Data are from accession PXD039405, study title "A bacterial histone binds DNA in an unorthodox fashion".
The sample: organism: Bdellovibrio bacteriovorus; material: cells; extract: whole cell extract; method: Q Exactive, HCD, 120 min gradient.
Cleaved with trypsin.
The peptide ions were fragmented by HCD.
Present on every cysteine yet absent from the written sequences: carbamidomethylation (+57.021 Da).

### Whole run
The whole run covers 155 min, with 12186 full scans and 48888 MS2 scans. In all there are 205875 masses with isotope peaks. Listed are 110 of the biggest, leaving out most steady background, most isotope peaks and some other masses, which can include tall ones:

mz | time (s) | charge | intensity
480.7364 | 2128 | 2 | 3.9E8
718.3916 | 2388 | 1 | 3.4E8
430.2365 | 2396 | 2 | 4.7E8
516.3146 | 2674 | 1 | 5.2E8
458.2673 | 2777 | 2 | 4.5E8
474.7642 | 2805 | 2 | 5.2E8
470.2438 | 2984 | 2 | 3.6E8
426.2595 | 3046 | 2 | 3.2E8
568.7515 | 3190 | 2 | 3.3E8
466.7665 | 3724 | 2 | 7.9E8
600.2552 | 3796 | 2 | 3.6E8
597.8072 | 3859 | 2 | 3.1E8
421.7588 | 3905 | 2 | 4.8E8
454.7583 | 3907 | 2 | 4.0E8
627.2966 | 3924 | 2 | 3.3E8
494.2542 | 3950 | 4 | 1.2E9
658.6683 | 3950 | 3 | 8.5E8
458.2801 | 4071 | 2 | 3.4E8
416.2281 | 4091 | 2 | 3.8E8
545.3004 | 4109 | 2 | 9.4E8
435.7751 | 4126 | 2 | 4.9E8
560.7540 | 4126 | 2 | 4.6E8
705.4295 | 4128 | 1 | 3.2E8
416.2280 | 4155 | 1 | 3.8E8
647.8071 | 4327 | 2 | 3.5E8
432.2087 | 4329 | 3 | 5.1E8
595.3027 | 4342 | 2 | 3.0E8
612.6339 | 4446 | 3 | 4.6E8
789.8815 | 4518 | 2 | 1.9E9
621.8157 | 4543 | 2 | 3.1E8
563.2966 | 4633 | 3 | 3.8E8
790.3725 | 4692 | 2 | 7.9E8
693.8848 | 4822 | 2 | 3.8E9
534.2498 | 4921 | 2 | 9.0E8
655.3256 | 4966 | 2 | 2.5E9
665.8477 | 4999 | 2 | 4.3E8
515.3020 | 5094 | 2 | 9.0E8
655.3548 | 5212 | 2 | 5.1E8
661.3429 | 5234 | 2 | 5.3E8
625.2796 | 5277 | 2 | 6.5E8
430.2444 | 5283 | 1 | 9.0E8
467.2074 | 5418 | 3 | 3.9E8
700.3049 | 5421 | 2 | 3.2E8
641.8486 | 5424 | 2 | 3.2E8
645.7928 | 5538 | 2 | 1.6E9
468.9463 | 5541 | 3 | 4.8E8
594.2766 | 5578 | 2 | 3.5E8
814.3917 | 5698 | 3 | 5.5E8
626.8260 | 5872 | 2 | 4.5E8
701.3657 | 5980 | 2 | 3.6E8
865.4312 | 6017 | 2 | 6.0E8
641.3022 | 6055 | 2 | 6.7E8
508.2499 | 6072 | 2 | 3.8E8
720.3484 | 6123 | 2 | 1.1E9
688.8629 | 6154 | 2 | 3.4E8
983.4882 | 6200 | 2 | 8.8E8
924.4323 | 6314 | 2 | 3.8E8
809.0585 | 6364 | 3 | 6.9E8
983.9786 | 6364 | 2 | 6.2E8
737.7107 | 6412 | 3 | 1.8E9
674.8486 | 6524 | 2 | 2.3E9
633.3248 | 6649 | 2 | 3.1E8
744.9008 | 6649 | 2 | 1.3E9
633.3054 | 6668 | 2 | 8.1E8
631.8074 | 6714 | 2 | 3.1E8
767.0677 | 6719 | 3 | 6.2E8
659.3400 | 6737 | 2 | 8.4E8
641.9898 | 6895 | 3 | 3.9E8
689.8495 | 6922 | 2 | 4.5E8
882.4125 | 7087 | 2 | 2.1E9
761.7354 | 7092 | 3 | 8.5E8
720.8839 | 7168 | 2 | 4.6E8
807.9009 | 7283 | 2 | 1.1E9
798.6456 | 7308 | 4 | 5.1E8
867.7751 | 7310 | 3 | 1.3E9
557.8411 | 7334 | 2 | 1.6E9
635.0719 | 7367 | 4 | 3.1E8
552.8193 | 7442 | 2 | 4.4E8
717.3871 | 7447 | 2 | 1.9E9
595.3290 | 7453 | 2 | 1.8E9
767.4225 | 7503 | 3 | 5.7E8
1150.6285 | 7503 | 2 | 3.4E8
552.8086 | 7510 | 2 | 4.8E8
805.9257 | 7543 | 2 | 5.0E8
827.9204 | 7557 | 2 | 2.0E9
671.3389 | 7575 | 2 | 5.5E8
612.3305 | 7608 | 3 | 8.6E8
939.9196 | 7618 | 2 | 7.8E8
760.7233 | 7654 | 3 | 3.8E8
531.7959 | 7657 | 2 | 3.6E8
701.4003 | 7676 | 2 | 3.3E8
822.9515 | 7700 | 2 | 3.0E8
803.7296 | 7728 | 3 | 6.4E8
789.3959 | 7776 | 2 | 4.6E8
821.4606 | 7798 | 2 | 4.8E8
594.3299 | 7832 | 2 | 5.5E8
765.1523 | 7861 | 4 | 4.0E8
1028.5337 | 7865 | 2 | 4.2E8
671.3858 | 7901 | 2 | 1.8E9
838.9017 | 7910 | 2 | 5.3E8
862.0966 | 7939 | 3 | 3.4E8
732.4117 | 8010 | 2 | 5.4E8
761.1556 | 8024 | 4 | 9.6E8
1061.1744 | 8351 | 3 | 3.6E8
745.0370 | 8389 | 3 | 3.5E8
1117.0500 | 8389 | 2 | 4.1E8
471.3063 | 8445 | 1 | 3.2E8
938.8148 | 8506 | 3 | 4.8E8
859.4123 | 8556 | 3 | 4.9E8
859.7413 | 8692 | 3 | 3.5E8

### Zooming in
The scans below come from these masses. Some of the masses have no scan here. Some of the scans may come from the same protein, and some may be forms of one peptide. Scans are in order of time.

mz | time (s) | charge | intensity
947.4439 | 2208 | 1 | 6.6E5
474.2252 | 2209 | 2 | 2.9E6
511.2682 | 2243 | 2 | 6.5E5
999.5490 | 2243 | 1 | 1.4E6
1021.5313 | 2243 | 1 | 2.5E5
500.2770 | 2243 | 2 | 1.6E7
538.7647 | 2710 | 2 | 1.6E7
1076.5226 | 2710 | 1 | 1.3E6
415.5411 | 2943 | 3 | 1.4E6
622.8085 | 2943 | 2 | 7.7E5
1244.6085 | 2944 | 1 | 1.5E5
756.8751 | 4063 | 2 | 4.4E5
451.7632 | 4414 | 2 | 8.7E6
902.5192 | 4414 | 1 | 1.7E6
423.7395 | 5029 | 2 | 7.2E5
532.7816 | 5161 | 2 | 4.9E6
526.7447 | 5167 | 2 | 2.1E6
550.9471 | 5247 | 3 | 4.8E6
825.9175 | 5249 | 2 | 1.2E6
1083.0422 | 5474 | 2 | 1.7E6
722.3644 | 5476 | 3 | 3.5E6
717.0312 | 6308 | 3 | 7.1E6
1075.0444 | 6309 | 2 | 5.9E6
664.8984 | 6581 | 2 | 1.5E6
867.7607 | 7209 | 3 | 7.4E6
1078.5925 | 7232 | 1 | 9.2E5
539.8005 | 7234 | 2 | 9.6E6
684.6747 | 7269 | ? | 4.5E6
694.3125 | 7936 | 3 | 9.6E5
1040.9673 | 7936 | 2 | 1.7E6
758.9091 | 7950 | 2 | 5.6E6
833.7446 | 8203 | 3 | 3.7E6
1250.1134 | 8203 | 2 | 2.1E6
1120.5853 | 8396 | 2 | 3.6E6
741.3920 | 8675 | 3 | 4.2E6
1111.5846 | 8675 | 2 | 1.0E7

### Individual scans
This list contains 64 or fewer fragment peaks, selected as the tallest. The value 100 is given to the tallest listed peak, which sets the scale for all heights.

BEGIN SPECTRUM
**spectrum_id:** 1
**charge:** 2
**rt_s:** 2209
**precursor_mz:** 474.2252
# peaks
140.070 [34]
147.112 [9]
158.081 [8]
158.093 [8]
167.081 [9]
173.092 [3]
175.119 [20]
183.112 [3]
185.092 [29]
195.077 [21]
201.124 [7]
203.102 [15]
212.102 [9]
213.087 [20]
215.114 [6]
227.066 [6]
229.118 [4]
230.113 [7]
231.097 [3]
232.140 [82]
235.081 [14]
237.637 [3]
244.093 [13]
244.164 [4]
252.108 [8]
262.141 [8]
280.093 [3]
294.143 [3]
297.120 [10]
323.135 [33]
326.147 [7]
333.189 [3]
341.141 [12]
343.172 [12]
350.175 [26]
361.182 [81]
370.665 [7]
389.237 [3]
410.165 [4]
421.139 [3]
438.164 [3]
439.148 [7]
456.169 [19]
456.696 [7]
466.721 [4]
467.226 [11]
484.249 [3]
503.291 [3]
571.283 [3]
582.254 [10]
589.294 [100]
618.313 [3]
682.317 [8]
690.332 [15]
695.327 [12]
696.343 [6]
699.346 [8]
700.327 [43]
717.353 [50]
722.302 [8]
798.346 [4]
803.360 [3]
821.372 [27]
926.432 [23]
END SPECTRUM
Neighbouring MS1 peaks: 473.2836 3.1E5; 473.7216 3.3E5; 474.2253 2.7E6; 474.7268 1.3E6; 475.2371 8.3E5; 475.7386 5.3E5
First choice: ETQDLEGR
ID confidence: 99%
Source protein: Glucose-6-phosphate isomerase (pgi, Q6MPU9)
Fragment assignments: 158.093 -> y1-17, 175.119 -> y1, 201.124 -> internal-DL-28, 203.102 -> a2, 212.102 -> internal-TQ-18, 213.087 -> b2-18, 215.114 -> y2-17, 229.118 -> internal-DL, 230.113 -> internal-TQ, 231.097 -> b2, 232.140 -> y2, 237.637 -> y4^2+, 244.093 -> internal-QD, 341.141 -> b3-18, 343.172 -> y3-18, 350.175 -> y6-18^2+, 361.182 -> y3, 456.169 -> b4-18, 571.283 -> y5-18, 589.294 -> y5, 699.346 -> y6-18, 700.327 -> y6-17, 717.353 -> y6

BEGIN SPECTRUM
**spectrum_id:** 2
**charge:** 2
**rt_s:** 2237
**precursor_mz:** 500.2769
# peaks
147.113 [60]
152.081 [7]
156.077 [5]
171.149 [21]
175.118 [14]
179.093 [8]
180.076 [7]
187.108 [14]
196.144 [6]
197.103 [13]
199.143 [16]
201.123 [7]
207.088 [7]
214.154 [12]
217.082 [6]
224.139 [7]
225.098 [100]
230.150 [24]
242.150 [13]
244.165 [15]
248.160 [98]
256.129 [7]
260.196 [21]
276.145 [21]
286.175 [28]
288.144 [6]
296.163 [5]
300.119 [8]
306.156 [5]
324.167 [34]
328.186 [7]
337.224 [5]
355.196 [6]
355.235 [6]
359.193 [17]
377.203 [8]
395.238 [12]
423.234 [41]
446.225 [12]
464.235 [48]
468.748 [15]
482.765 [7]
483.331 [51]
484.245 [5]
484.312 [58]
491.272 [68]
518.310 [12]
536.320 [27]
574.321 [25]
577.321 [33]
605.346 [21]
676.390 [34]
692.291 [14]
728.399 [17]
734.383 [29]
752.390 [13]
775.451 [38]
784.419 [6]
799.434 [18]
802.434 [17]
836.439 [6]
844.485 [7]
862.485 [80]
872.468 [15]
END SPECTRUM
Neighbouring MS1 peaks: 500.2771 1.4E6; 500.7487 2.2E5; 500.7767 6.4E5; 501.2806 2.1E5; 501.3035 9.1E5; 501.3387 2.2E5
First choice: HSVVISETK
ID confidence: 99%
Source protein: Glucose-6-phosphate isomerase (pgi, Q6MPU9)
Fragment assignments: 147.113 -> y1, 171.149 -> internal-VV-28, 187.108 -> internal-SV, 197.103 -> a2, 199.143 -> internal-VV, 201.123 -> internal-IS, 207.088 -> b2-18, 217.082 -> internal-SE, 225.098 -> b2, 230.150 -> y2-18, 248.160 -> y2, 286.175 -> internal-SVV, 306.156 -> b3-18, 324.167 -> b3, 359.193 -> y3-18, 377.203 -> y3, 395.238 -> a4, 423.234 -> b4, 446.225 -> y4-18, 464.235 -> y4, 491.272 -> parent-18^2+, 518.310 -> b5-18, 536.320 -> b5, 577.321 -> y5, 605.346 -> b6-18, 676.390 -> y6, 734.383 -> b7-18, 752.390 -> b7, 775.451 -> y7, 844.485 -> y8-18, 862.485 -> y8

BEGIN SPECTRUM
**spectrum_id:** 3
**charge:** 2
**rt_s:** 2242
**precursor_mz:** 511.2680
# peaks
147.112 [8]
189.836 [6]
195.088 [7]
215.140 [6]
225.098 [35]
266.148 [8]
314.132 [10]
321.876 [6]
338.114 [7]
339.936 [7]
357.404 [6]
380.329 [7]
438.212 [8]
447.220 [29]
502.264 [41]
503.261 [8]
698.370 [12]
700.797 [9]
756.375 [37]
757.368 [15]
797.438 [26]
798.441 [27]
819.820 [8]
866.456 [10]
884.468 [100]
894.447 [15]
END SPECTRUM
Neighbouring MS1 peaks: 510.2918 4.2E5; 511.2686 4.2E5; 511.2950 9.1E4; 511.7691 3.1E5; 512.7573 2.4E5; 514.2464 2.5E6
Compared with scan 2, this peptide measures about 21.98 Da heavier. Recurring here: that scan's b2 and y1. Shifted by that mass: that scan's y6 to 698.370, y7 to 797.438, y8 to 884.468.
First choice: HSVVISETK plus a sodium ion in place of a proton (+21.982 Da), site not determined
ID confidence: 90%
Source protein: Glucose-6-phosphate isomerase (pgi, Q6MPU9)
Fragment assignments: 147.112 -> y1, 225.098 -> b2, 438.212 -> b8^2+, 502.264 -> parent-18^2+, 698.370 -> y6, 797.438 -> y7, 798.441 -> y7 13C, 866.456 -> y8-18, 884.468 -> y8

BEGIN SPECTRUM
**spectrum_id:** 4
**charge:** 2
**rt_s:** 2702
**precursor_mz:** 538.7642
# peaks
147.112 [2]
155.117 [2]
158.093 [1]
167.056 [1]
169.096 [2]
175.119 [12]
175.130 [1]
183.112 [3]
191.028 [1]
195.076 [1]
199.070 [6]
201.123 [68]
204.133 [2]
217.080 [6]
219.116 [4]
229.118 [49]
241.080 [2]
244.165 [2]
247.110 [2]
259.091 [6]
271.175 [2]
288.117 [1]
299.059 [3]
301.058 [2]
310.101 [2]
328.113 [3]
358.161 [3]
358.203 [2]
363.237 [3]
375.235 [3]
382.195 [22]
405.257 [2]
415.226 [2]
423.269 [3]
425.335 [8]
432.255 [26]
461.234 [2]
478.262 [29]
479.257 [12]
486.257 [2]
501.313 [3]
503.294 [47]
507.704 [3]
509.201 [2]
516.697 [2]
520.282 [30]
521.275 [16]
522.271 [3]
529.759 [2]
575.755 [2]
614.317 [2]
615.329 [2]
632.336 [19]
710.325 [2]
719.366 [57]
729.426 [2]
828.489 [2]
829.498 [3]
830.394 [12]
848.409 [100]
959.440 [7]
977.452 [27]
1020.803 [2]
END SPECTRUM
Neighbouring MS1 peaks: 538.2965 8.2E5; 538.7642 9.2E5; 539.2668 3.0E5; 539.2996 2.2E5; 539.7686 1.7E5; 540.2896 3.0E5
First choice: VEESEAGSLR
ID confidence: 99%
Source protein: Glucose-6-phosphate isomerase (pgi, Q6MPU9)
Fragment assignments: 158.093 -> y1-17, 175.119 -> y1, 199.070 -> internal-ES-18, 201.123 -> a2, 217.080 -> internal-ES, 229.118 -> b2, 241.080 -> internal-EE-18, 259.091 -> internal-EE, 271.175 -> y2-17, 288.117 -> internal-SEA, 358.161 -> b3, 375.235 -> y3, 415.226 -> y4-17, 432.255 -> y4, 503.294 -> y5, 529.759 -> parent-18^2+, 632.336 -> y6, 719.366 -> y7, 830.394 -> y8-18, 848.409 -> y8, 959.440 -> y9-18, 977.452 -> y9

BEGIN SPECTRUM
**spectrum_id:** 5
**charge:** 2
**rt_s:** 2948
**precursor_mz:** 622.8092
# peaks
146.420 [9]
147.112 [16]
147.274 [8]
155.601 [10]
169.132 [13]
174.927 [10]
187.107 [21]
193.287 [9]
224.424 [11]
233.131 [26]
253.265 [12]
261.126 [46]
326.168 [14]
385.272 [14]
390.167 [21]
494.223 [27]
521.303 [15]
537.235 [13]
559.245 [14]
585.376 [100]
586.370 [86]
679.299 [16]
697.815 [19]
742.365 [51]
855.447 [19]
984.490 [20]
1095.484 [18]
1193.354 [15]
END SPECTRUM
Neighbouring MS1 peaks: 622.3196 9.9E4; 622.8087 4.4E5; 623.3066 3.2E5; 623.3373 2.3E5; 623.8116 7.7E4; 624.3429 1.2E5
First choice: M[Oxidation]LEISHSFHK
ID confidence: 90%
Source protein: Glucose-6-phosphate isomerase (pgi, Q6MPU9)
Fragment assignments: 147.112 -> y1, 233.131 -> a2, 261.126 -> b2, 326.168 -> b3-64, 390.167 -> b3, 742.365 -> y6, 855.447 -> y7, 984.490 -> y8

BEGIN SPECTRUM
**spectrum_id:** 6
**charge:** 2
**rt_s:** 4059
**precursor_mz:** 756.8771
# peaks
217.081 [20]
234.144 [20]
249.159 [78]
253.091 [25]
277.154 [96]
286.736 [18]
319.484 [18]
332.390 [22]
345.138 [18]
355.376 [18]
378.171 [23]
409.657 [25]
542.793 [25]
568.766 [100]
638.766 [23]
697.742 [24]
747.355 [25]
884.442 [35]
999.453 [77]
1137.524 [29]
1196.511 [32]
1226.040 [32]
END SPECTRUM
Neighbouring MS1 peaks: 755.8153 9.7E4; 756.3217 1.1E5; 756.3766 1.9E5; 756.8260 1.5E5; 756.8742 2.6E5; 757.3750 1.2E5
First choice: YLVHDGLEYTSSK isolated at M+1
ID confidence: 80%
Source protein: Lipoprotein (Bd3634, Q6MHB6), if the peptide is right
Fragment assignments: 234.144 -> y2, 249.159 -> a2, 253.091 -> internal-HD, 277.154 -> b2, 568.766 -> y10^2+, 747.355 -> parent-18^2+, 884.442 -> y8, 999.453 -> y9

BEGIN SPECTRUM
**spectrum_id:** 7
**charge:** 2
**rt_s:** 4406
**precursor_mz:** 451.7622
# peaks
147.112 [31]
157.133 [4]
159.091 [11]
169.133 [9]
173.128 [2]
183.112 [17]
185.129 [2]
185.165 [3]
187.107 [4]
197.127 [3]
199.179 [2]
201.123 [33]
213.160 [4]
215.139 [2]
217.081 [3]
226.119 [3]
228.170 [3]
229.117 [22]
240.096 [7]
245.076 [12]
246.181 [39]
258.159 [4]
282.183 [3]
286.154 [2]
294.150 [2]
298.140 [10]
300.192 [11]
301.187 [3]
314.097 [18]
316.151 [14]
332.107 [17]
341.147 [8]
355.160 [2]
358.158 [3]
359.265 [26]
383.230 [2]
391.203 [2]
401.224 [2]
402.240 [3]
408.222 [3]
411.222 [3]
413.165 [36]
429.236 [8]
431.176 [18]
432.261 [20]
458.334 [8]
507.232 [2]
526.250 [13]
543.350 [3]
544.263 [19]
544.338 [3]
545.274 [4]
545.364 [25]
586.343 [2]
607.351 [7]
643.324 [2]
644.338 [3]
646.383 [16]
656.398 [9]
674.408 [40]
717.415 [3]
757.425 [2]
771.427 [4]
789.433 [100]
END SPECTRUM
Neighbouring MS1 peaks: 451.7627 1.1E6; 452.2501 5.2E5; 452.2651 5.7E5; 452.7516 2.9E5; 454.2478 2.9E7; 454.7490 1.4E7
First choice: IDESVLVK
ID confidence: 99%
Source protein: Glucose-6-phosphate isomerase (pgi, Q6MPU9)
Fragment assignments: 147.112 -> y1, 185.165 -> internal-VL-28, 187.107 -> internal-SV, 201.123 -> a2, 213.160 -> internal-VL, 217.081 -> internal-ES, 228.170 -> y2-18, 229.117 -> b2, 245.076 -> internal-DE, 246.181 -> y2, 282.183 -> internal-SVL-18, 298.140 -> internal-ESV-18, 300.192 -> internal-SVL, 314.097 -> internal-DES-18, 316.151 -> internal-ESV, 332.107 -> internal-DES, 358.158 -> b3, 359.265 -> y3, 429.236 -> internal-ESVL, 431.176 -> internal-DESV, 458.334 -> y4, 526.250 -> b5-18, 544.263 -> b5, 545.364 -> y5, 656.398 -> y6-18, 674.408 -> y6, 771.427 -> y7-18, 789.433 -> y7

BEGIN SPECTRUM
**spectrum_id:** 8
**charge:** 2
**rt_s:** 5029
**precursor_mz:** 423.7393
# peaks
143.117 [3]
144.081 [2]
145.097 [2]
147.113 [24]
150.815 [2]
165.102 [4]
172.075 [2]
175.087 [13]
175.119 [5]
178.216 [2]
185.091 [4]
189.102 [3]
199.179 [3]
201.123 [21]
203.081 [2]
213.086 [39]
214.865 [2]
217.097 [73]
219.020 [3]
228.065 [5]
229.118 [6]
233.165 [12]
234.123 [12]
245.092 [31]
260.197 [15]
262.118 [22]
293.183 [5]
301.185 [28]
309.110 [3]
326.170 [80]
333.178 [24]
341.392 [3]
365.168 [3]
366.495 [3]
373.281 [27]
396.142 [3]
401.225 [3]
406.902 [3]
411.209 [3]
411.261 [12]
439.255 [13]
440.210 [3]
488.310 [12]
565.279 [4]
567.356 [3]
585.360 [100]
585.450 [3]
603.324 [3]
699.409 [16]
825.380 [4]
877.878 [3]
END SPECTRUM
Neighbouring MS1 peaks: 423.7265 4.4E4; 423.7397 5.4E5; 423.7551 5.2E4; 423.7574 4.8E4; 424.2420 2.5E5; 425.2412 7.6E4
First choice: FNPDLLK
ID confidence: 99%
Source protein: Lipoprotein (Bd3634, Q6MHB6)
Fragment assignments: 147.113 -> y1, 234.123 -> a2, 245.092 -> b2-17, 260.197 -> y2, 262.118 -> b2, 293.183 -> y5^2+, 326.170 -> internal-PDL, 373.281 -> y3, 439.255 -> internal-PDLL, 488.310 -> y4, 567.356 -> y5-18, 585.360 -> y5, 699.409 -> y6

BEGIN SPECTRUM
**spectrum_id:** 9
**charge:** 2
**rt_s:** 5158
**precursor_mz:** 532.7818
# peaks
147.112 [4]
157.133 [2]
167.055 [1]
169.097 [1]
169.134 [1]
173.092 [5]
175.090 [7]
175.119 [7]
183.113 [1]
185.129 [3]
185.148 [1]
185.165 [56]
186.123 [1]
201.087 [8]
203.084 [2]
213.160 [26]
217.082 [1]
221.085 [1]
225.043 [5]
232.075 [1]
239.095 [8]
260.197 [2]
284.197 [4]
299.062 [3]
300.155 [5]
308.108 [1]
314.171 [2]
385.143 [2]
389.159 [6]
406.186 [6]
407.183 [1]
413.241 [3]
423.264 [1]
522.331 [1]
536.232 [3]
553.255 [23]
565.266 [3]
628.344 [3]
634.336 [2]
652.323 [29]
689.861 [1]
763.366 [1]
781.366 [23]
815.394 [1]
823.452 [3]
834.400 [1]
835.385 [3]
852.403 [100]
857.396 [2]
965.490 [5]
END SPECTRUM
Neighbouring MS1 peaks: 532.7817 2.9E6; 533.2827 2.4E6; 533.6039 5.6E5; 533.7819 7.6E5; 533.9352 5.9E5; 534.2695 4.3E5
First choice: VIAEVFCAR
ID confidence: 99%
Source protein: Glucose-6-phosphate isomerase (pgi, Q6MPU9)
Fragment assignments: 157.133 -> internal-IA-28, 173.092 -> internal-AE-28, 175.119 -> y1, 185.129 -> internal-IA, 185.165 -> a2, 201.087 -> internal-AE, 213.160 -> b2, 232.075 -> internal-CA, 284.197 -> b3, 300.155 -> internal-AEV, 308.108 -> internal-FC, 314.171 -> internal-IAE, 389.159 -> y3-17, 406.186 -> y3, 413.241 -> b4, 536.232 -> y4-17, 553.255 -> y4, 652.323 -> y5, 781.366 -> y6, 834.400 -> y7-18, 852.403 -> y7, 965.490 -> y8

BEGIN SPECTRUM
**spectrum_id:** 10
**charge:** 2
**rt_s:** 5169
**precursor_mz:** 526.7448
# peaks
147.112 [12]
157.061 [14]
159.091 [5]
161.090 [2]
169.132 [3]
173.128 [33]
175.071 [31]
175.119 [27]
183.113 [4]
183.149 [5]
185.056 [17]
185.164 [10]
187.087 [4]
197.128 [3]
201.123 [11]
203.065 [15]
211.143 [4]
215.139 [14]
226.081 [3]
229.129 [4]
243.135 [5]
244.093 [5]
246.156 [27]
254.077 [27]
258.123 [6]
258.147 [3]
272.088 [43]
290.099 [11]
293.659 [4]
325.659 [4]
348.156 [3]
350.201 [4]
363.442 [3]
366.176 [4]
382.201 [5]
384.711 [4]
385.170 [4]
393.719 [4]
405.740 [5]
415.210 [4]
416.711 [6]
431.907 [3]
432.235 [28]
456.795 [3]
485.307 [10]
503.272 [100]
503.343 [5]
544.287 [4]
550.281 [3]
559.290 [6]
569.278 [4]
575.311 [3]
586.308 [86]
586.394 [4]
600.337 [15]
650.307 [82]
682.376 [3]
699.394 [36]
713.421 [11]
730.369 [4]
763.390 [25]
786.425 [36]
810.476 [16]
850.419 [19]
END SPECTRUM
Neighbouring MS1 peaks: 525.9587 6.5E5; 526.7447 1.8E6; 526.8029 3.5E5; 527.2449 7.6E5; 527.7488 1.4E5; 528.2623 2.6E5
First choice: DSSLM[Oxidation]AWAR
ID confidence: 99%
Source protein: Glucose-6-phosphate isomerase (pgi, Q6MPU9)
Fragment assignments: 159.091 -> imm(W), 173.128 -> internal-SL-28, 175.071 -> a2, 175.119 -> y1, 183.113 -> internal-SL-18, 185.056 -> b2-18, 201.123 -> internal-SL, 203.065 -> b2, 229.129 -> y2-17, 246.156 -> y2, 258.123 -> internal-AW, 272.088 -> b3-18, 290.099 -> b3, 293.659 -> y5-64^2+, 325.659 -> y5^2+, 348.156 -> internal-SLM[Oxidation], 350.201 -> y6-64^2+, 382.201 -> y6^2+, 385.170 -> b4-18, 415.210 -> y3-17, 416.711 -> y7-18^2+, 432.235 -> y3, 503.272 -> y4, 586.308 -> y5-64, 650.307 -> y5, 699.394 -> y6-64, 763.390 -> y6, 786.425 -> y7-64, 850.419 -> y7
Likely interfering peptide: LEPLDGPALK, 2+, precursor 526.80. Ions: 147.112 -> y1, 243.135 -> b2, 485.307 -> y5, 600.337 -> y6, 713.421 -> y7, 810.476 -> y8

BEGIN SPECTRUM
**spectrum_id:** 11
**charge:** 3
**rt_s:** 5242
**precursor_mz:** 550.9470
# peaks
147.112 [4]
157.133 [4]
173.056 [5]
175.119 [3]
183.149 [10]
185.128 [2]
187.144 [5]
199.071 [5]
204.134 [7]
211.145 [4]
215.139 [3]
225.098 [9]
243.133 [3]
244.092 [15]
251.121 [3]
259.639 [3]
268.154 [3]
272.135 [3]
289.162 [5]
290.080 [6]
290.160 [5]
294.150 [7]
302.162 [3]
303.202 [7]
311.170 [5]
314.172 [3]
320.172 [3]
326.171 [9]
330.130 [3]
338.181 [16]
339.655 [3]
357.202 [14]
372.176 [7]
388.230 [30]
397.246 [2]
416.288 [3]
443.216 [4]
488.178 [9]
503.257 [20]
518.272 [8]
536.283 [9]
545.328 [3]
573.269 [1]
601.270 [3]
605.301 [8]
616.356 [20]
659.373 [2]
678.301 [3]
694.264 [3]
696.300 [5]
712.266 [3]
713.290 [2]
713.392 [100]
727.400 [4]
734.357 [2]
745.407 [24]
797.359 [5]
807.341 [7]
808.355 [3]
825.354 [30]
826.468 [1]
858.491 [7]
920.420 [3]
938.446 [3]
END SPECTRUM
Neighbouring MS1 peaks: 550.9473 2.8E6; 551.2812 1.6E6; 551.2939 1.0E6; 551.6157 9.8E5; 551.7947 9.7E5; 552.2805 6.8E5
First choice: HSIPTCEIPLDVGGR
ID confidence: 99%
Source protein: Glucose-6-phosphate isomerase (pgi, Q6MPU9)
Fragment assignments: 175.119 -> y1, 183.149 -> internal-IP-28, 211.145 -> internal-IP, 215.139 -> internal-EI-28, 225.098 -> b2, 243.133 -> internal-EI, 259.639 -> b5-18^2+, 272.135 -> y3-17, 289.162 -> y3, 290.080 -> internal-CE, 320.172 -> b3-18, 326.171 -> internal-PLD, 338.181 -> b3, 339.655 -> b6-18^2+, 357.202 -> y7^2+, 388.230 -> y4, 488.178 -> internal-PTCE, 503.257 -> y5, 518.272 -> b5-18, 536.283 -> b5, 678.301 -> b6-18, 713.392 -> y7, 797.359 -> a7, 807.341 -> b7-18, 825.354 -> b7, 826.468 -> y8, 920.420 -> b8-18, 938.446 -> b8

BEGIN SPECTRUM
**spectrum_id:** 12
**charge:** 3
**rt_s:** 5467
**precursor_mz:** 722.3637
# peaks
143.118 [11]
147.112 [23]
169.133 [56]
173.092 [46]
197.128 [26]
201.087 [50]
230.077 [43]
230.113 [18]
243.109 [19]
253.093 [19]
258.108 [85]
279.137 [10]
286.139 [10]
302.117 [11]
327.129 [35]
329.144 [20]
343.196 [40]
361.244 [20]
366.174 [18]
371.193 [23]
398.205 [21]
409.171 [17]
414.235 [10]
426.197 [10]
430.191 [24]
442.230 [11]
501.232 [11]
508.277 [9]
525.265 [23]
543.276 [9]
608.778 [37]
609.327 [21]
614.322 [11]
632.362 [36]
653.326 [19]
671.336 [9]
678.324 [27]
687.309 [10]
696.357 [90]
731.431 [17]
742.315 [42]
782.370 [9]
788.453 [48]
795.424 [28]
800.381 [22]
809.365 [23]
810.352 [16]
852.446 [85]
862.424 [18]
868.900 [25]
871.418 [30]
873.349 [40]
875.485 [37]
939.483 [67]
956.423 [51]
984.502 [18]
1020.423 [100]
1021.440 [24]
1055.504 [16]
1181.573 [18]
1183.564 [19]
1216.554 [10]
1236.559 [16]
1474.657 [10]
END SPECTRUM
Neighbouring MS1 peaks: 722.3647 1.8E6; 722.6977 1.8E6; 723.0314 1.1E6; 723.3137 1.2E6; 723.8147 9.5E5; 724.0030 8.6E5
First choice: AEGLATQEALNQSGVSTM[Oxidation]TLK
ID confidence: 99%
Source protein: Glucose-6-phosphate isomerase (pgi, Q6MPU9)
Fragment assignments: 147.112 -> y1, 173.092 -> a2, 201.087 -> b2, 230.113 -> a3, 243.109 -> internal-NQ, 258.108 -> b3, 329.144 -> internal-QEA, 343.196 -> a4, 361.244 -> y3, 371.193 -> b4, 414.235 -> a5, 430.191 -> internal-ATQE, 442.230 -> b5, 508.277 -> y4, 525.265 -> b6-18, 543.276 -> b6, 609.327 -> y5, 632.362 -> y6-64, 653.326 -> b7-18, 671.336 -> b7, 696.357 -> y6, 731.431 -> y7-64, 782.370 -> b8-18, 788.453 -> y8-64, 795.424 -> y7, 800.381 -> b8, 852.446 -> y8, 862.424 -> y16^2+, 871.418 -> b9, 875.485 -> y9-64, 939.483 -> y9, 984.502 -> b10, 1181.573 -> y11
Likely interfering peptide: DNPVFMGM[Oxidation]GYGNK, 2+, precursor 723.31. Ions: 230.077 -> b2, 327.129 -> b3, 426.197 -> b4, 742.315 -> y7, 1020.423 -> y9, 1216.554 -> y11

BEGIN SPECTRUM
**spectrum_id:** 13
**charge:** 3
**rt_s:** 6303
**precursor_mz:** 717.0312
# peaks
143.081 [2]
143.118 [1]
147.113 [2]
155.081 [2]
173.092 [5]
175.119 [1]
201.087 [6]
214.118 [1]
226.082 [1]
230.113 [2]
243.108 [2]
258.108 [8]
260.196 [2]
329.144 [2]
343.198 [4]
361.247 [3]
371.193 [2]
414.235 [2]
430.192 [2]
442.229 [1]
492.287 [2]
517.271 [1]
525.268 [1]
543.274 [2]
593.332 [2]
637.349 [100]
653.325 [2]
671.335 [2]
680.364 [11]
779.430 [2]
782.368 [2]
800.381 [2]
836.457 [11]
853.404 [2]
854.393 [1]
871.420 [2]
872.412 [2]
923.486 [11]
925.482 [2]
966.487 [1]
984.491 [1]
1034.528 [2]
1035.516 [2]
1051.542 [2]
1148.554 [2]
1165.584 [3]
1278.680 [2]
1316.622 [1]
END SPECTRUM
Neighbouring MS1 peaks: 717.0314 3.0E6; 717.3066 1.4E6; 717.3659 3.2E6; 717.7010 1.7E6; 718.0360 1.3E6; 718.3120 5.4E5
Relative to scan 12, this peptide measures about 16.00 Da lighter. Shared peaks include scan 12's b5, b6, b7, b8, b9, b10, y1 and y3. Shifted by that mass: scan 12's y4 to 492.287, y5 to 593.332, y6 to 680.364, y7 to 779.430, y8 to 836.457.
First choice: AEGLATQEALNQSGVSTMTLK
ID confidence: 99%
Source protein: Glucose-6-phosphate isomerase (pgi, Q6MPU9)
Fragment assignments: 147.113 -> y1, 173.092 -> a2, 201.087 -> b2, 230.113 -> a3, 243.108 -> internal-NQ, 258.108 -> b3, 260.196 -> y2, 329.144 -> internal-QEA, 343.198 -> a4, 361.247 -> y3, 371.193 -> b4, 414.235 -> a5, 430.192 -> internal-ATQE, 442.229 -> b5, 492.287 -> y4, 517.271 -> y10-18^2+, 525.268 -> b6-18, 543.274 -> b6, 593.332 -> y5, 653.325 -> b7-18, 671.335 -> b7, 680.364 -> y6, 779.430 -> y7, 782.368 -> b8-18, 800.381 -> b8, 836.457 -> y8, 853.404 -> b9-18, 854.393 -> b9-17, 871.420 -> b9, 923.486 -> y9, 966.487 -> b10-18, 984.491 -> b10, 1034.528 -> y10-17, 1051.542 -> y10, 1148.554 -> y11-17, 1165.584 -> y11, 1278.680 -> y12

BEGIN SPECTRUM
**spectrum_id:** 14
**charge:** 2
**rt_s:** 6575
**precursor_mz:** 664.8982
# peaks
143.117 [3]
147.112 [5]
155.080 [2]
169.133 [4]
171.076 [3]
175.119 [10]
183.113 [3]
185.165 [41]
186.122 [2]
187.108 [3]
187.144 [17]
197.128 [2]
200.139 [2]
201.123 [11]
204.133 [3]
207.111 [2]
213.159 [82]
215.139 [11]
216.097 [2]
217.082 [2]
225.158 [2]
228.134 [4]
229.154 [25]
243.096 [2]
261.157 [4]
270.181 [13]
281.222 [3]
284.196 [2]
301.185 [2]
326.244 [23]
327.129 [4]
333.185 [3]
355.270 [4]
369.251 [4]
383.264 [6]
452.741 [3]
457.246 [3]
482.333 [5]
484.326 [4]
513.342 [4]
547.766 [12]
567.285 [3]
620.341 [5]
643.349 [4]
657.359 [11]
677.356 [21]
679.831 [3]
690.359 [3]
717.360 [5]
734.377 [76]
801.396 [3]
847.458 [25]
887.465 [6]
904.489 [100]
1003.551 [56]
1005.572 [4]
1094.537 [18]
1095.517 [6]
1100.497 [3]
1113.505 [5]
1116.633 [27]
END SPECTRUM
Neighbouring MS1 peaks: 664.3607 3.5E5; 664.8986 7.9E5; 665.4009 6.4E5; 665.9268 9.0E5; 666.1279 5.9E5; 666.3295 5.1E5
First choice: IVIVGLGGSSLGTR
ID confidence: 99%
Source protein: Glucose-6-phosphate isomerase (pgi, Q6MPU9)
Fragment assignments: 175.119 -> y1, 183.113 -> internal-SL-18, 185.165 -> a2, 201.123 -> internal-SL, 213.159 -> b2, 228.134 -> internal-GLG, 270.181 -> internal-IVG, 326.244 -> b3, 333.185 -> y3, 369.251 -> internal-VIVG, 383.264 -> internal-IVGL, 452.741 -> y10^2+, 482.333 -> b5, 620.341 -> y6, 677.356 -> y7, 734.377 -> y8, 847.458 -> y9, 887.465 -> y10-17, 904.489 -> y10, 1003.551 -> y11, 1116.633 -> y12

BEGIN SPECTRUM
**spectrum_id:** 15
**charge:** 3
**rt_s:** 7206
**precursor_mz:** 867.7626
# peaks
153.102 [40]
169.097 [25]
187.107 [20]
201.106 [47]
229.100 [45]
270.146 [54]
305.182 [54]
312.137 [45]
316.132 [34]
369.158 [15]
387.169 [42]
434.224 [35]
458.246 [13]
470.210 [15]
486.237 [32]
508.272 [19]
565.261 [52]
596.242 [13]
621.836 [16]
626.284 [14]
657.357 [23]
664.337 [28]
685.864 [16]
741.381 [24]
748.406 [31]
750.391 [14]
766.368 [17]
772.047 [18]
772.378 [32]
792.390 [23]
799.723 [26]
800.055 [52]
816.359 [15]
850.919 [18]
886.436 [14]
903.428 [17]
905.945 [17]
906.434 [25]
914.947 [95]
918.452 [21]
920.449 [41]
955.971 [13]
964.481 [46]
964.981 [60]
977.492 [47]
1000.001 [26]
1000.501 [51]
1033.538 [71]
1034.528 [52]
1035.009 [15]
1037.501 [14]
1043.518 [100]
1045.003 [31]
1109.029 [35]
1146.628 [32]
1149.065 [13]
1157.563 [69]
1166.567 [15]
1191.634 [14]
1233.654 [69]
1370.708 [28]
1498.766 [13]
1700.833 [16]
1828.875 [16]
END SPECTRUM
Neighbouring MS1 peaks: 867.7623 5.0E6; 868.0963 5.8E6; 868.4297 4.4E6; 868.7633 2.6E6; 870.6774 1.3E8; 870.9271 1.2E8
First choice: VSTPMSAVGASDQHSILQQVMEGTK
ID confidence: 99%
Source protein: Glucose-6-phosphate isomerase (pgi, Q6MPU9)
Fragment assignments: 169.097 -> b2-18, 187.107 -> b2, 201.106 -> internal-PM-28, 229.100 -> internal-PM, 270.146 -> b3-18, 305.182 -> y3, 316.132 -> internal-PMS, 387.169 -> internal-PMSA, 434.224 -> y4, 486.237 -> internal-PMSAV, 508.272 -> y9-18^2+, 565.261 -> y5, 664.337 -> y6, 685.864 -> y12^2+, 741.381 -> y13-17^2+, 772.047 -> y22^3+, 772.378 -> y22^3+ 13C, 792.390 -> y7, 850.919 -> y15^2+, 886.436 -> y16^2+, 903.428 -> y8-17, 905.945 -> y17-18^2+, 906.434 -> y17-17^2+, 914.947 -> y17^2+, 920.449 -> y8, 955.971 -> y18-17^2+, 964.481 -> y18^2+, 964.981 -> y18^2+ 13C, 1000.001 -> y19^2+, 1000.501 -> y19^2+ 13C, 1033.538 -> y9, 1035.009 -> y20-17^2+, 1043.518 -> y20^2+, 1109.029 -> y21^2+, 1146.628 -> y10, 1149.065 -> b22^2+, 1157.563 -> y22^2+, 1233.654 -> y11, 1370.708 -> y12, 1498.766 -> y13, 1700.833 -> y15, 1828.875 -> y17

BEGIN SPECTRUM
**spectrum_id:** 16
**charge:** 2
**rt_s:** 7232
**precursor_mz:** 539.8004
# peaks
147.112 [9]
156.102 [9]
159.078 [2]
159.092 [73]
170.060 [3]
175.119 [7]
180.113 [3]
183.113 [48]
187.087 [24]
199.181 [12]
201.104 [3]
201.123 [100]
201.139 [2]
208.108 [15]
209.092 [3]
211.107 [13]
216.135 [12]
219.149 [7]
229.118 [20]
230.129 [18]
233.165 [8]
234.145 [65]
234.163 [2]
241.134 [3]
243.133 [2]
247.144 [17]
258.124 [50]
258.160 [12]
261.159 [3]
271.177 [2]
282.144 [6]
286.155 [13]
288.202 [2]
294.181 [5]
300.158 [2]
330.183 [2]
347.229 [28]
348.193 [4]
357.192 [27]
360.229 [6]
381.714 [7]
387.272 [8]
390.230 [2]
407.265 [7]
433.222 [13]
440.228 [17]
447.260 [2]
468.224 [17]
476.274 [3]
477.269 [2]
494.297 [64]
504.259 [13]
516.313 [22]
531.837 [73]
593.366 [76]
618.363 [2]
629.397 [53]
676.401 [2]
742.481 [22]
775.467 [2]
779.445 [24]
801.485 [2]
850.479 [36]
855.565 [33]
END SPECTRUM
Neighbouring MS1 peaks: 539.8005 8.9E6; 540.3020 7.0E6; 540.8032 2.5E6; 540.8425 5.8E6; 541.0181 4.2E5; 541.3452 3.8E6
First choice: EVAWVFISK
ID confidence: 99%
Source protein: Glucose-6-phosphate isomerase (pgi, Q6MPU9)
Fragment assignments: 147.112 -> y1, 159.092 -> imm(W), 201.123 -> a2, 211.107 -> b2-18, 216.135 -> y2-18, 219.149 -> internal-VF-28, 229.118 -> b2, 230.129 -> internal-AW-28, 233.165 -> internal-FI-28, 234.145 -> y2, 247.144 -> internal-VF, 258.124 -> internal-AW, 258.160 -> internal-WV-28, 261.159 -> internal-FI, 282.144 -> b3-18, 286.155 -> internal-WV, 300.158 -> b3, 330.183 -> internal-FIS-18, 347.229 -> y3, 348.193 -> internal-FIS, 357.192 -> internal-VAW, 360.229 -> internal-VFI, 381.714 -> y6-17^2+, 390.230 -> y6^2+, 433.222 -> internal-WVF, 447.260 -> internal-VFIS, 468.224 -> b4-18, 477.269 -> y4-17, 494.297 -> y4, 504.259 -> internal-AWVF, 593.366 -> y5, 779.445 -> y6, 850.479 -> y7

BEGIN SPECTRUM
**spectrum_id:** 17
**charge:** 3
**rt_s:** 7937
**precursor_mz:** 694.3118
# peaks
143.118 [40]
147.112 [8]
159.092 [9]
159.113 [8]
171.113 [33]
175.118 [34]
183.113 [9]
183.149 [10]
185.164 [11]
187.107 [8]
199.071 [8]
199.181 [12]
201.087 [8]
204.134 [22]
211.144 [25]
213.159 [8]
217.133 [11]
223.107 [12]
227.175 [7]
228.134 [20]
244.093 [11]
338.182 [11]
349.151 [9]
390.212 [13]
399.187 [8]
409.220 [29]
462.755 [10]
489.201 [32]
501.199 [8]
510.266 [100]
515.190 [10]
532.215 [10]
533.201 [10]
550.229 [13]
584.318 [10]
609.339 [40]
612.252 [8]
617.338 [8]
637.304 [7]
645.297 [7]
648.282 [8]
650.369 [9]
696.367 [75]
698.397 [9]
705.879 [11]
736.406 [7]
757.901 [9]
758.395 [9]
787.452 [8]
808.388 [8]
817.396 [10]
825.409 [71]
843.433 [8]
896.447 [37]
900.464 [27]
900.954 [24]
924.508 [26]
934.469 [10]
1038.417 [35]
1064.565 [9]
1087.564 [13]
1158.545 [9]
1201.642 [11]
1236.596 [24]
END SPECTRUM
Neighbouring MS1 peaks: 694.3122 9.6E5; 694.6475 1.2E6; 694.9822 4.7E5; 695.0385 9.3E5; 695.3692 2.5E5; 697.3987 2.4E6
First choice: YGQSNPFEDFAESVTAYR
ID confidence: 99%
Source protein: Lipoprotein (Bd3634, Q6MHB6)
Fragment assignments: 159.113 -> internal-SV-28, 175.118 -> y1, 187.107 -> internal-SV, 201.087 -> internal-AE, 338.182 -> y2, 349.151 -> b3, 409.220 -> y3, 489.201 -> internal-PFED, 510.266 -> y4, 532.215 -> b5-18, 533.201 -> b5-17, 550.229 -> b5, 609.339 -> y5, 696.367 -> y6, 808.388 -> y7-17, 825.409 -> y7, 896.447 -> y8, 1038.417 -> b9, 1158.545 -> y10

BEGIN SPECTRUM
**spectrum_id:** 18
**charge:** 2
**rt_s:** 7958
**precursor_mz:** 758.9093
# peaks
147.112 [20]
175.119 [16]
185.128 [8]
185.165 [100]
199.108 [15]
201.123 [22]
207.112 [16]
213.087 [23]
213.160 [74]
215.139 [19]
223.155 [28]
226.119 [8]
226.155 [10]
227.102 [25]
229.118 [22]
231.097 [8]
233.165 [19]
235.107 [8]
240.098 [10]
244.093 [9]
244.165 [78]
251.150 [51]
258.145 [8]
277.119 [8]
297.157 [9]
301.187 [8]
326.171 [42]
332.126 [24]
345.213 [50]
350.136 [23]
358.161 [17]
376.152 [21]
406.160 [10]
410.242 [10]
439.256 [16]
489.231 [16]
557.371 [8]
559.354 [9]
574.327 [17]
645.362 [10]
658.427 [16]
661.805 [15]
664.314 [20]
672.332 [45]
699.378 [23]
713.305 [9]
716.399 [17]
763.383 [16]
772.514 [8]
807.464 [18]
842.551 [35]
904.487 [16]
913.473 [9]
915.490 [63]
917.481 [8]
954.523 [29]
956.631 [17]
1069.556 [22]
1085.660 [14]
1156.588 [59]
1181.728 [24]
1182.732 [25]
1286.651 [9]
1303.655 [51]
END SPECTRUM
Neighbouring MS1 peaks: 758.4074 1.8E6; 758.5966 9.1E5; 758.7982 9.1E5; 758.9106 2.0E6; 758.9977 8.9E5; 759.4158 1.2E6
First choice: VLFSDFSYLVTPK isolated at M+1
ID confidence: 90%
Source protein: ABC transporter ATP-binding protein (Bd0995, Q6MP69)
Fragment assignments: 147.112 -> y1, 185.165 -> a2, 213.160 -> b2, 226.155 -> y2-18, 244.165 -> y2, 332.126 -> internal-FSD-18, 345.213 -> y3, 350.136 -> internal-FSD, 807.464 -> y7, 954.523 -> y8, 1069.556 -> y9, 1156.588 -> y10, 1303.655 -> y11

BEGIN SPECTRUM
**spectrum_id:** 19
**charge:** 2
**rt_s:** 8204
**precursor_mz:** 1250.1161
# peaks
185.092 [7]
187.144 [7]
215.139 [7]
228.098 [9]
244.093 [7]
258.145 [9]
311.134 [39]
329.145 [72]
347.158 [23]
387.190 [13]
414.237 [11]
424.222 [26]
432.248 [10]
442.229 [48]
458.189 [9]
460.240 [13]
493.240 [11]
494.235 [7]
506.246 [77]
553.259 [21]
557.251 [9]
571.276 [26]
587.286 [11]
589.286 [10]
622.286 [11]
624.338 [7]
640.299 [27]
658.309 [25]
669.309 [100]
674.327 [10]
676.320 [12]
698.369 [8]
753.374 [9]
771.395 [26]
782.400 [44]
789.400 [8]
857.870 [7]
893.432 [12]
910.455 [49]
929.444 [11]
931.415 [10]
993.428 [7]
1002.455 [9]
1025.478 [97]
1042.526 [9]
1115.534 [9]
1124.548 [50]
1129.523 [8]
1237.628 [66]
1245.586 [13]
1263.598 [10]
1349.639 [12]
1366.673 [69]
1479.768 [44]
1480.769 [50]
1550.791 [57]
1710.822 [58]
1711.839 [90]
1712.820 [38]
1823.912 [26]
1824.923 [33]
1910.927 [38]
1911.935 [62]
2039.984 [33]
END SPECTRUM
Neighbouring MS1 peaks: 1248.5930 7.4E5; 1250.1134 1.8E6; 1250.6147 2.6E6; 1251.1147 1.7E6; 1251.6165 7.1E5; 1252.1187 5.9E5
First choice: SGTTIESLCALELVDQIYTEEK
ID confidence: 99%
Source protein: Glucose-6-phosphate isomerase (pgi, Q6MPU9)
Fragment assignments: 187.144 -> internal-TI-28, 215.139 -> internal-TI, 228.098 -> b3-18, 244.093 -> internal-DQ, 258.145 -> y2-18, 329.145 -> b4-18, 347.158 -> b4, 387.190 -> y3-18, 432.248 -> a5, 442.229 -> b5-18, 460.240 -> b5, 506.246 -> y4, 571.276 -> b6-18, 589.286 -> b6, 658.309 -> b7-18, 669.309 -> y5, 676.320 -> b7, 771.395 -> b8-18, 782.400 -> y6, 789.400 -> b8, 893.432 -> y7-17, 910.455 -> y7, 931.415 -> b9-18, 1002.455 -> b10-18, 1025.478 -> y8, 1115.534 -> b11-18, 1124.548 -> y9, 1237.628 -> y10, 1349.639 -> y11-17, 1366.673 -> y11, 1479.768 -> y12, 1480.769 -> y12 13C, 1550.791 -> y13, 1710.822 -> y14, 1711.839 -> y14 13C, 1823.912 -> y15, 1824.923 -> y15 13C, 1910.927 -> y16, 1911.935 -> y16 13C, 2039.984 -> y17

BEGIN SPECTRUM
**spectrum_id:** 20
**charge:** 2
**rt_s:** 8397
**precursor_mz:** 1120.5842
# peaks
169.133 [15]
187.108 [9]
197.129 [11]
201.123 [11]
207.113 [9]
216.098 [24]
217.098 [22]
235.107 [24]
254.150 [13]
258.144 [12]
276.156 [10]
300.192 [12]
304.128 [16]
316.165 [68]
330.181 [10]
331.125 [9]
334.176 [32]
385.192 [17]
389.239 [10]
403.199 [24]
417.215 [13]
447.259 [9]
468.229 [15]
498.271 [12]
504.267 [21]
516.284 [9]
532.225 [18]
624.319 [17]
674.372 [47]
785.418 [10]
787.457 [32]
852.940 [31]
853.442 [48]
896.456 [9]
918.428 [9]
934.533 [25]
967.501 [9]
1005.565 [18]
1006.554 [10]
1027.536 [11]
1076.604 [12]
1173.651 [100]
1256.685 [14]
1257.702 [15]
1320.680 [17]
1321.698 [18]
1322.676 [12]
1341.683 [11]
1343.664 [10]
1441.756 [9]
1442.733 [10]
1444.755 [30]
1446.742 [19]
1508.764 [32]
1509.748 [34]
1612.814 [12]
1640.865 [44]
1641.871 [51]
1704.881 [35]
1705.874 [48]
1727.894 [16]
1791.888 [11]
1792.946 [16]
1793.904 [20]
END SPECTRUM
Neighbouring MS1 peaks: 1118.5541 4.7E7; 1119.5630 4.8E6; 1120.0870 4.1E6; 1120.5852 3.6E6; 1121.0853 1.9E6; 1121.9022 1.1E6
First choice: FSVLSPVGMM[Oxidation]PAAFLGLDLEK isolated at M+2
ID confidence: 90%
Could also be: FSVLSPVGM[Oxidation]MPAAFLGLDLEK isolated at M+2 (confidence 5%)
These differ only in where the modification sits.
Source protein: Glucose-6-phosphate isomerase (pgi, Q6MPU9)
Fragment assignments (top candidate): 169.133 -> internal-PV-28, 187.108 -> internal-SV, 197.129 -> internal-PV, 201.123 -> internal-LS, 207.113 -> a2, 217.098 -> b2-18, 235.107 -> b2, 254.150 -> internal-PVG, 258.144 -> y2-18, 276.156 -> y2, 300.192 -> internal-SVL, 316.165 -> b3-18, 334.176 -> b3, 385.192 -> internal-PVGM, 389.239 -> y3, 447.259 -> b4, 504.267 -> y4, 516.284 -> b5-18, 532.225 -> internal-PVGMM[Oxidation], 674.372 -> y6, 787.457 -> y7, 852.940 -> y16^2+, 853.442 -> y16^2+ 13C, 896.456 -> y17^2+, 934.533 -> y8, 1005.565 -> y9, 1076.604 -> y10, 1173.651 -> y11, 1256.685 -> y12-64, 1320.680 -> y12, 1444.755 -> y14-64, 1508.764 -> y14, 1640.865 -> y16-64, 1641.871 -> y16-64 13C, 1704.881 -> y16, 1705.874 -> y16 13C, 1791.888 -> y17

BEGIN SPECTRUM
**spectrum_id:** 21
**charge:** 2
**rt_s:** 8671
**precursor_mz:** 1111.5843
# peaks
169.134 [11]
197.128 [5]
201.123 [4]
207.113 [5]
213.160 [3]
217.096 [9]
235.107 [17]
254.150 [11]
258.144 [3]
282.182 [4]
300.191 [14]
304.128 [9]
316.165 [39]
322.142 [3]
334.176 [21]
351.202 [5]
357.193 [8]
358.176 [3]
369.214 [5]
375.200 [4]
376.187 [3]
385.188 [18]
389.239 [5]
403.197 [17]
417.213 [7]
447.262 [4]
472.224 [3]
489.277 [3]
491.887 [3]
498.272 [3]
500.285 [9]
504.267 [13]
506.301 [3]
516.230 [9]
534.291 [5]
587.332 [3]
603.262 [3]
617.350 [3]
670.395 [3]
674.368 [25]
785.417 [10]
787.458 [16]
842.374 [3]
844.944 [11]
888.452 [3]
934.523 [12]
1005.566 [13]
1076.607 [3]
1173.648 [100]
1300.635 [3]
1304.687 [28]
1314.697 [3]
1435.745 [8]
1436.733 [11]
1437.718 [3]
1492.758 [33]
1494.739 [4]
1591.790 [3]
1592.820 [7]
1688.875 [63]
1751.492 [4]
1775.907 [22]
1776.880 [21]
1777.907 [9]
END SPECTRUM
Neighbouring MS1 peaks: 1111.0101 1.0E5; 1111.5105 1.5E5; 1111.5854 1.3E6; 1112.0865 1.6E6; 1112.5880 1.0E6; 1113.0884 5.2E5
First choice: FSVLSPVGMMPAAFLGLDLEK
ID confidence: 99%
Source protein: Glucose-6-phosphate isomerase (pgi, Q6MPU9)
Fragment assignments: 169.134 -> internal-PV-28, 197.128 -> internal-PV, 201.123 -> internal-LS, 207.113 -> a2, 213.160 -> internal-VL, 217.096 -> b2-18, 235.107 -> b2, 254.150 -> internal-PVG, 258.144 -> y2-18, 282.182 -> internal-SVL-18, 300.191 -> internal-SVL, 316.165 -> b3-18, 334.176 -> b3, 385.188 -> internal-PVGM, 389.239 -> y3, 447.262 -> b4, 500.285 -> internal-PAAFL, 504.267 -> y4, 506.301 -> a5, 516.230 -> internal-PVGMM, 534.291 -> b5, 587.332 -> y11^2+, 617.350 -> y5, 674.368 -> y6, 787.458 -> y7, 844.944 -> y16^2+, 888.452 -> y17^2+, 934.523 -> y8, 1005.566 -> y9, 1076.607 -> y10, 1173.648 -> y11, 1304.687 -> y12, 1435.745 -> y13, 1492.758 -> y14, 1688.875 -> y16, 1775.907 -> y17

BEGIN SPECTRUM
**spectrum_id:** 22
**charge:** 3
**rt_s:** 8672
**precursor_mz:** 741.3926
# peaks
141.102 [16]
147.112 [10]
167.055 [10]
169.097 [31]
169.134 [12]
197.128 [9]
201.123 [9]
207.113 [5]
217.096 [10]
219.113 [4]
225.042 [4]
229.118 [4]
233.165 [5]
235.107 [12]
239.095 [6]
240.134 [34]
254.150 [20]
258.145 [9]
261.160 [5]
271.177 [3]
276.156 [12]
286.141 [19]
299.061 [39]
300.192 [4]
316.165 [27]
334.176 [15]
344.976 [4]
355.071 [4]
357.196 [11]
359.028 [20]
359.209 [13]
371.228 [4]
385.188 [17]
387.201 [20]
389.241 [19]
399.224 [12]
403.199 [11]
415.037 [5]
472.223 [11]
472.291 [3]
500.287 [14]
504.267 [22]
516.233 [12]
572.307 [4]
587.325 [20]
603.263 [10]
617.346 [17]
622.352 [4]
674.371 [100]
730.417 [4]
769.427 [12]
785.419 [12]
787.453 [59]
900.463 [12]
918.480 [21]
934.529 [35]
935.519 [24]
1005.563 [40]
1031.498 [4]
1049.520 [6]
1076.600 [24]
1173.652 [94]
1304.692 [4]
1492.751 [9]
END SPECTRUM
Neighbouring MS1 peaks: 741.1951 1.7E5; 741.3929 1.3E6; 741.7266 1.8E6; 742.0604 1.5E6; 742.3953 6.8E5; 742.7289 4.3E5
The same neutral mass as scan 21, at another charge and at about the same time. Recurring here: that scan's y7, y8, y9, y10, y11, y11^2+, y12 and y14.
First choice: FSVLSPVGMMPAAFLGLDLEK
ID confidence: 99%
Source protein: Glucose-6-phosphate isomerase (pgi, Q6MPU9)
Fragment assignments: 141.102 -> internal-PA-28, 147.112 -> y1, 169.097 -> internal-PA, 169.134 -> internal-PV-28, 197.128 -> internal-PV, 201.123 -> internal-LS, 207.113 -> a2, 217.096 -> b2-18, 219.113 -> internal-AF, 229.118 -> internal-LD, 233.165 -> internal-FL-28, 235.107 -> b2, 240.134 -> internal-PAA, 254.150 -> internal-PVG, 258.145 -> y2-18, 261.160 -> internal-FL, 276.156 -> y2, 286.141 -> internal-GLD, 300.192 -> internal-SVL, 316.165 -> b3-18, 334.176 -> b3, 371.228 -> y3-18, 385.188 -> internal-PVGM, 387.201 -> internal-PAAF, 389.241 -> y3, 399.224 -> internal-LGLD, 500.287 -> internal-PAAFL, 504.267 -> y4, 516.233 -> internal-PVGMM, 587.325 -> y11^2+, 617.346 -> y5, 674.371 -> y6, 730.417 -> b7, 769.427 -> b8-18, 787.453 -> y7, 900.463 -> b9-18, 918.480 -> b9, 934.529 -> y8, 1005.563 -> y9, 1031.498 -> b10-18, 1049.520 -> b10, 1076.600 -> y10, 1173.652 -> y11, 1304.692 -> y12, 1492.751 -> y14

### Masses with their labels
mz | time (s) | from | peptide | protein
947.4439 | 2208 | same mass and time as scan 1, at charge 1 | ETQDLEGR | pgi
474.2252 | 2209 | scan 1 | ETQDLEGR | pgi
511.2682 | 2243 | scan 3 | HSVVISETK and a sodium ion in place of a proton (+21.982 Da), position not fixed by the fragments | pgi
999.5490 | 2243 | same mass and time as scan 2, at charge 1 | HSVVISETK | pgi
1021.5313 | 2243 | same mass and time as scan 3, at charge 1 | HSVVISETK and a sodium ion in place of a proton (+21.982 Da), position not fixed by the fragments | pgi
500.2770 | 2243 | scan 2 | HSVVISETK | pgi
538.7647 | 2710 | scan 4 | VEESEAGSLR | pgi
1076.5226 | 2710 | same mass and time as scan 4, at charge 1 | VEESEAGSLR | pgi
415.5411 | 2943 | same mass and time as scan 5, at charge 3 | M[Oxidation]LEISHSFHK | pgi
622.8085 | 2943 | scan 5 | M[Oxidation]LEISHSFHK | pgi
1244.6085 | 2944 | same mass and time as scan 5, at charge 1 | M[Oxidation]LEISHSFHK | pgi
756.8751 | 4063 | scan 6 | YLVHDGLEYTSSK isolated at M+1 (uncertain) | Lipoprotein (Q6MHB6), if the peptide is right
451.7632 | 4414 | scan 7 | IDESVLVK | pgi
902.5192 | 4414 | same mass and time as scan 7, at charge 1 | IDESVLVK | pgi
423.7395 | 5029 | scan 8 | FNPDLLK | Lipoprotein (Q6MHB6)
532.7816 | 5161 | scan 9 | VIAEVFCAR | pgi
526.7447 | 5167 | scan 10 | DSSLM[Oxidation]AWAR | pgi
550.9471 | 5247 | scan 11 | HSIPTCEIPLDVGGR | pgi
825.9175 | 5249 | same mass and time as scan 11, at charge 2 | HSIPTCEIPLDVGGR | pgi
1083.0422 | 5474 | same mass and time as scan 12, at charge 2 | AEGLATQEALNQSGVSTM[Oxidation]TLK | pgi
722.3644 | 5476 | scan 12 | AEGLATQEALNQSGVSTM[Oxidation]TLK | pgi
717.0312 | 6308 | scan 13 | AEGLATQEALNQSGVSTMTLK | pgi
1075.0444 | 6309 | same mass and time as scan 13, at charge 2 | AEGLATQEALNQSGVSTMTLK | pgi
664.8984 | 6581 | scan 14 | IVIVGLGGSSLGTR | pgi
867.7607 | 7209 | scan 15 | VSTPMSAVGASDQHSILQQVMEGTK | pgi
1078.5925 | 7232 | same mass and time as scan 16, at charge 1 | EVAWVFISK | pgi
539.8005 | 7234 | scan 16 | EVAWVFISK | pgi
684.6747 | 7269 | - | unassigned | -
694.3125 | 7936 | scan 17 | YGQSNPFEDFAESVTAYR | Lipoprotein (Q6MHB6)
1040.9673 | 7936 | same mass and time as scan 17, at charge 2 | YGQSNPFEDFAESVTAYR | Lipoprotein (Q6MHB6)
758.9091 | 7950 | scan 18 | VLFSDFSYLVTPK isolated at M+1 | ABC transporter ATP-binding protein (Q6MP69)
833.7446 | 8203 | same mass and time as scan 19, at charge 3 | SGTTIESLCALELVDQIYTEEK | pgi
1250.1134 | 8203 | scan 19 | SGTTIESLCALELVDQIYTEEK | pgi
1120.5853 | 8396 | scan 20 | FSVLSPVGMM[Oxidation]PAAFLGLDLEK isolated at M+2 (site uncertain) | pgi
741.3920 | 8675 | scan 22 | FSVLSPVGMMPAAFLGLDLEK | pgi
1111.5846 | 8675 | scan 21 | FSVLSPVGMMPAAFLGLDLEK | pgi

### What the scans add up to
- Scans 1, 2, 3, 4, 5, 7, 9, 10, 11, 12, 13, 14, 15, 16, 19, 20, 21 and 22: 14 peptides of Glucose-6-phosphate isomerase (pgi, Q6MPU9). These scans cover residues 4-21, 64-86, 111-141, 147-164, 166-201, 272-296, 305-314, 322-329 and 337-357 of its 408 residues.
- Scans 8 and 17: 2 peptides of Lipoprotein (Bd3634, Q6MHB6). These scans cover residues 307-331 of its 584 residues. Scan 6 may belong here too.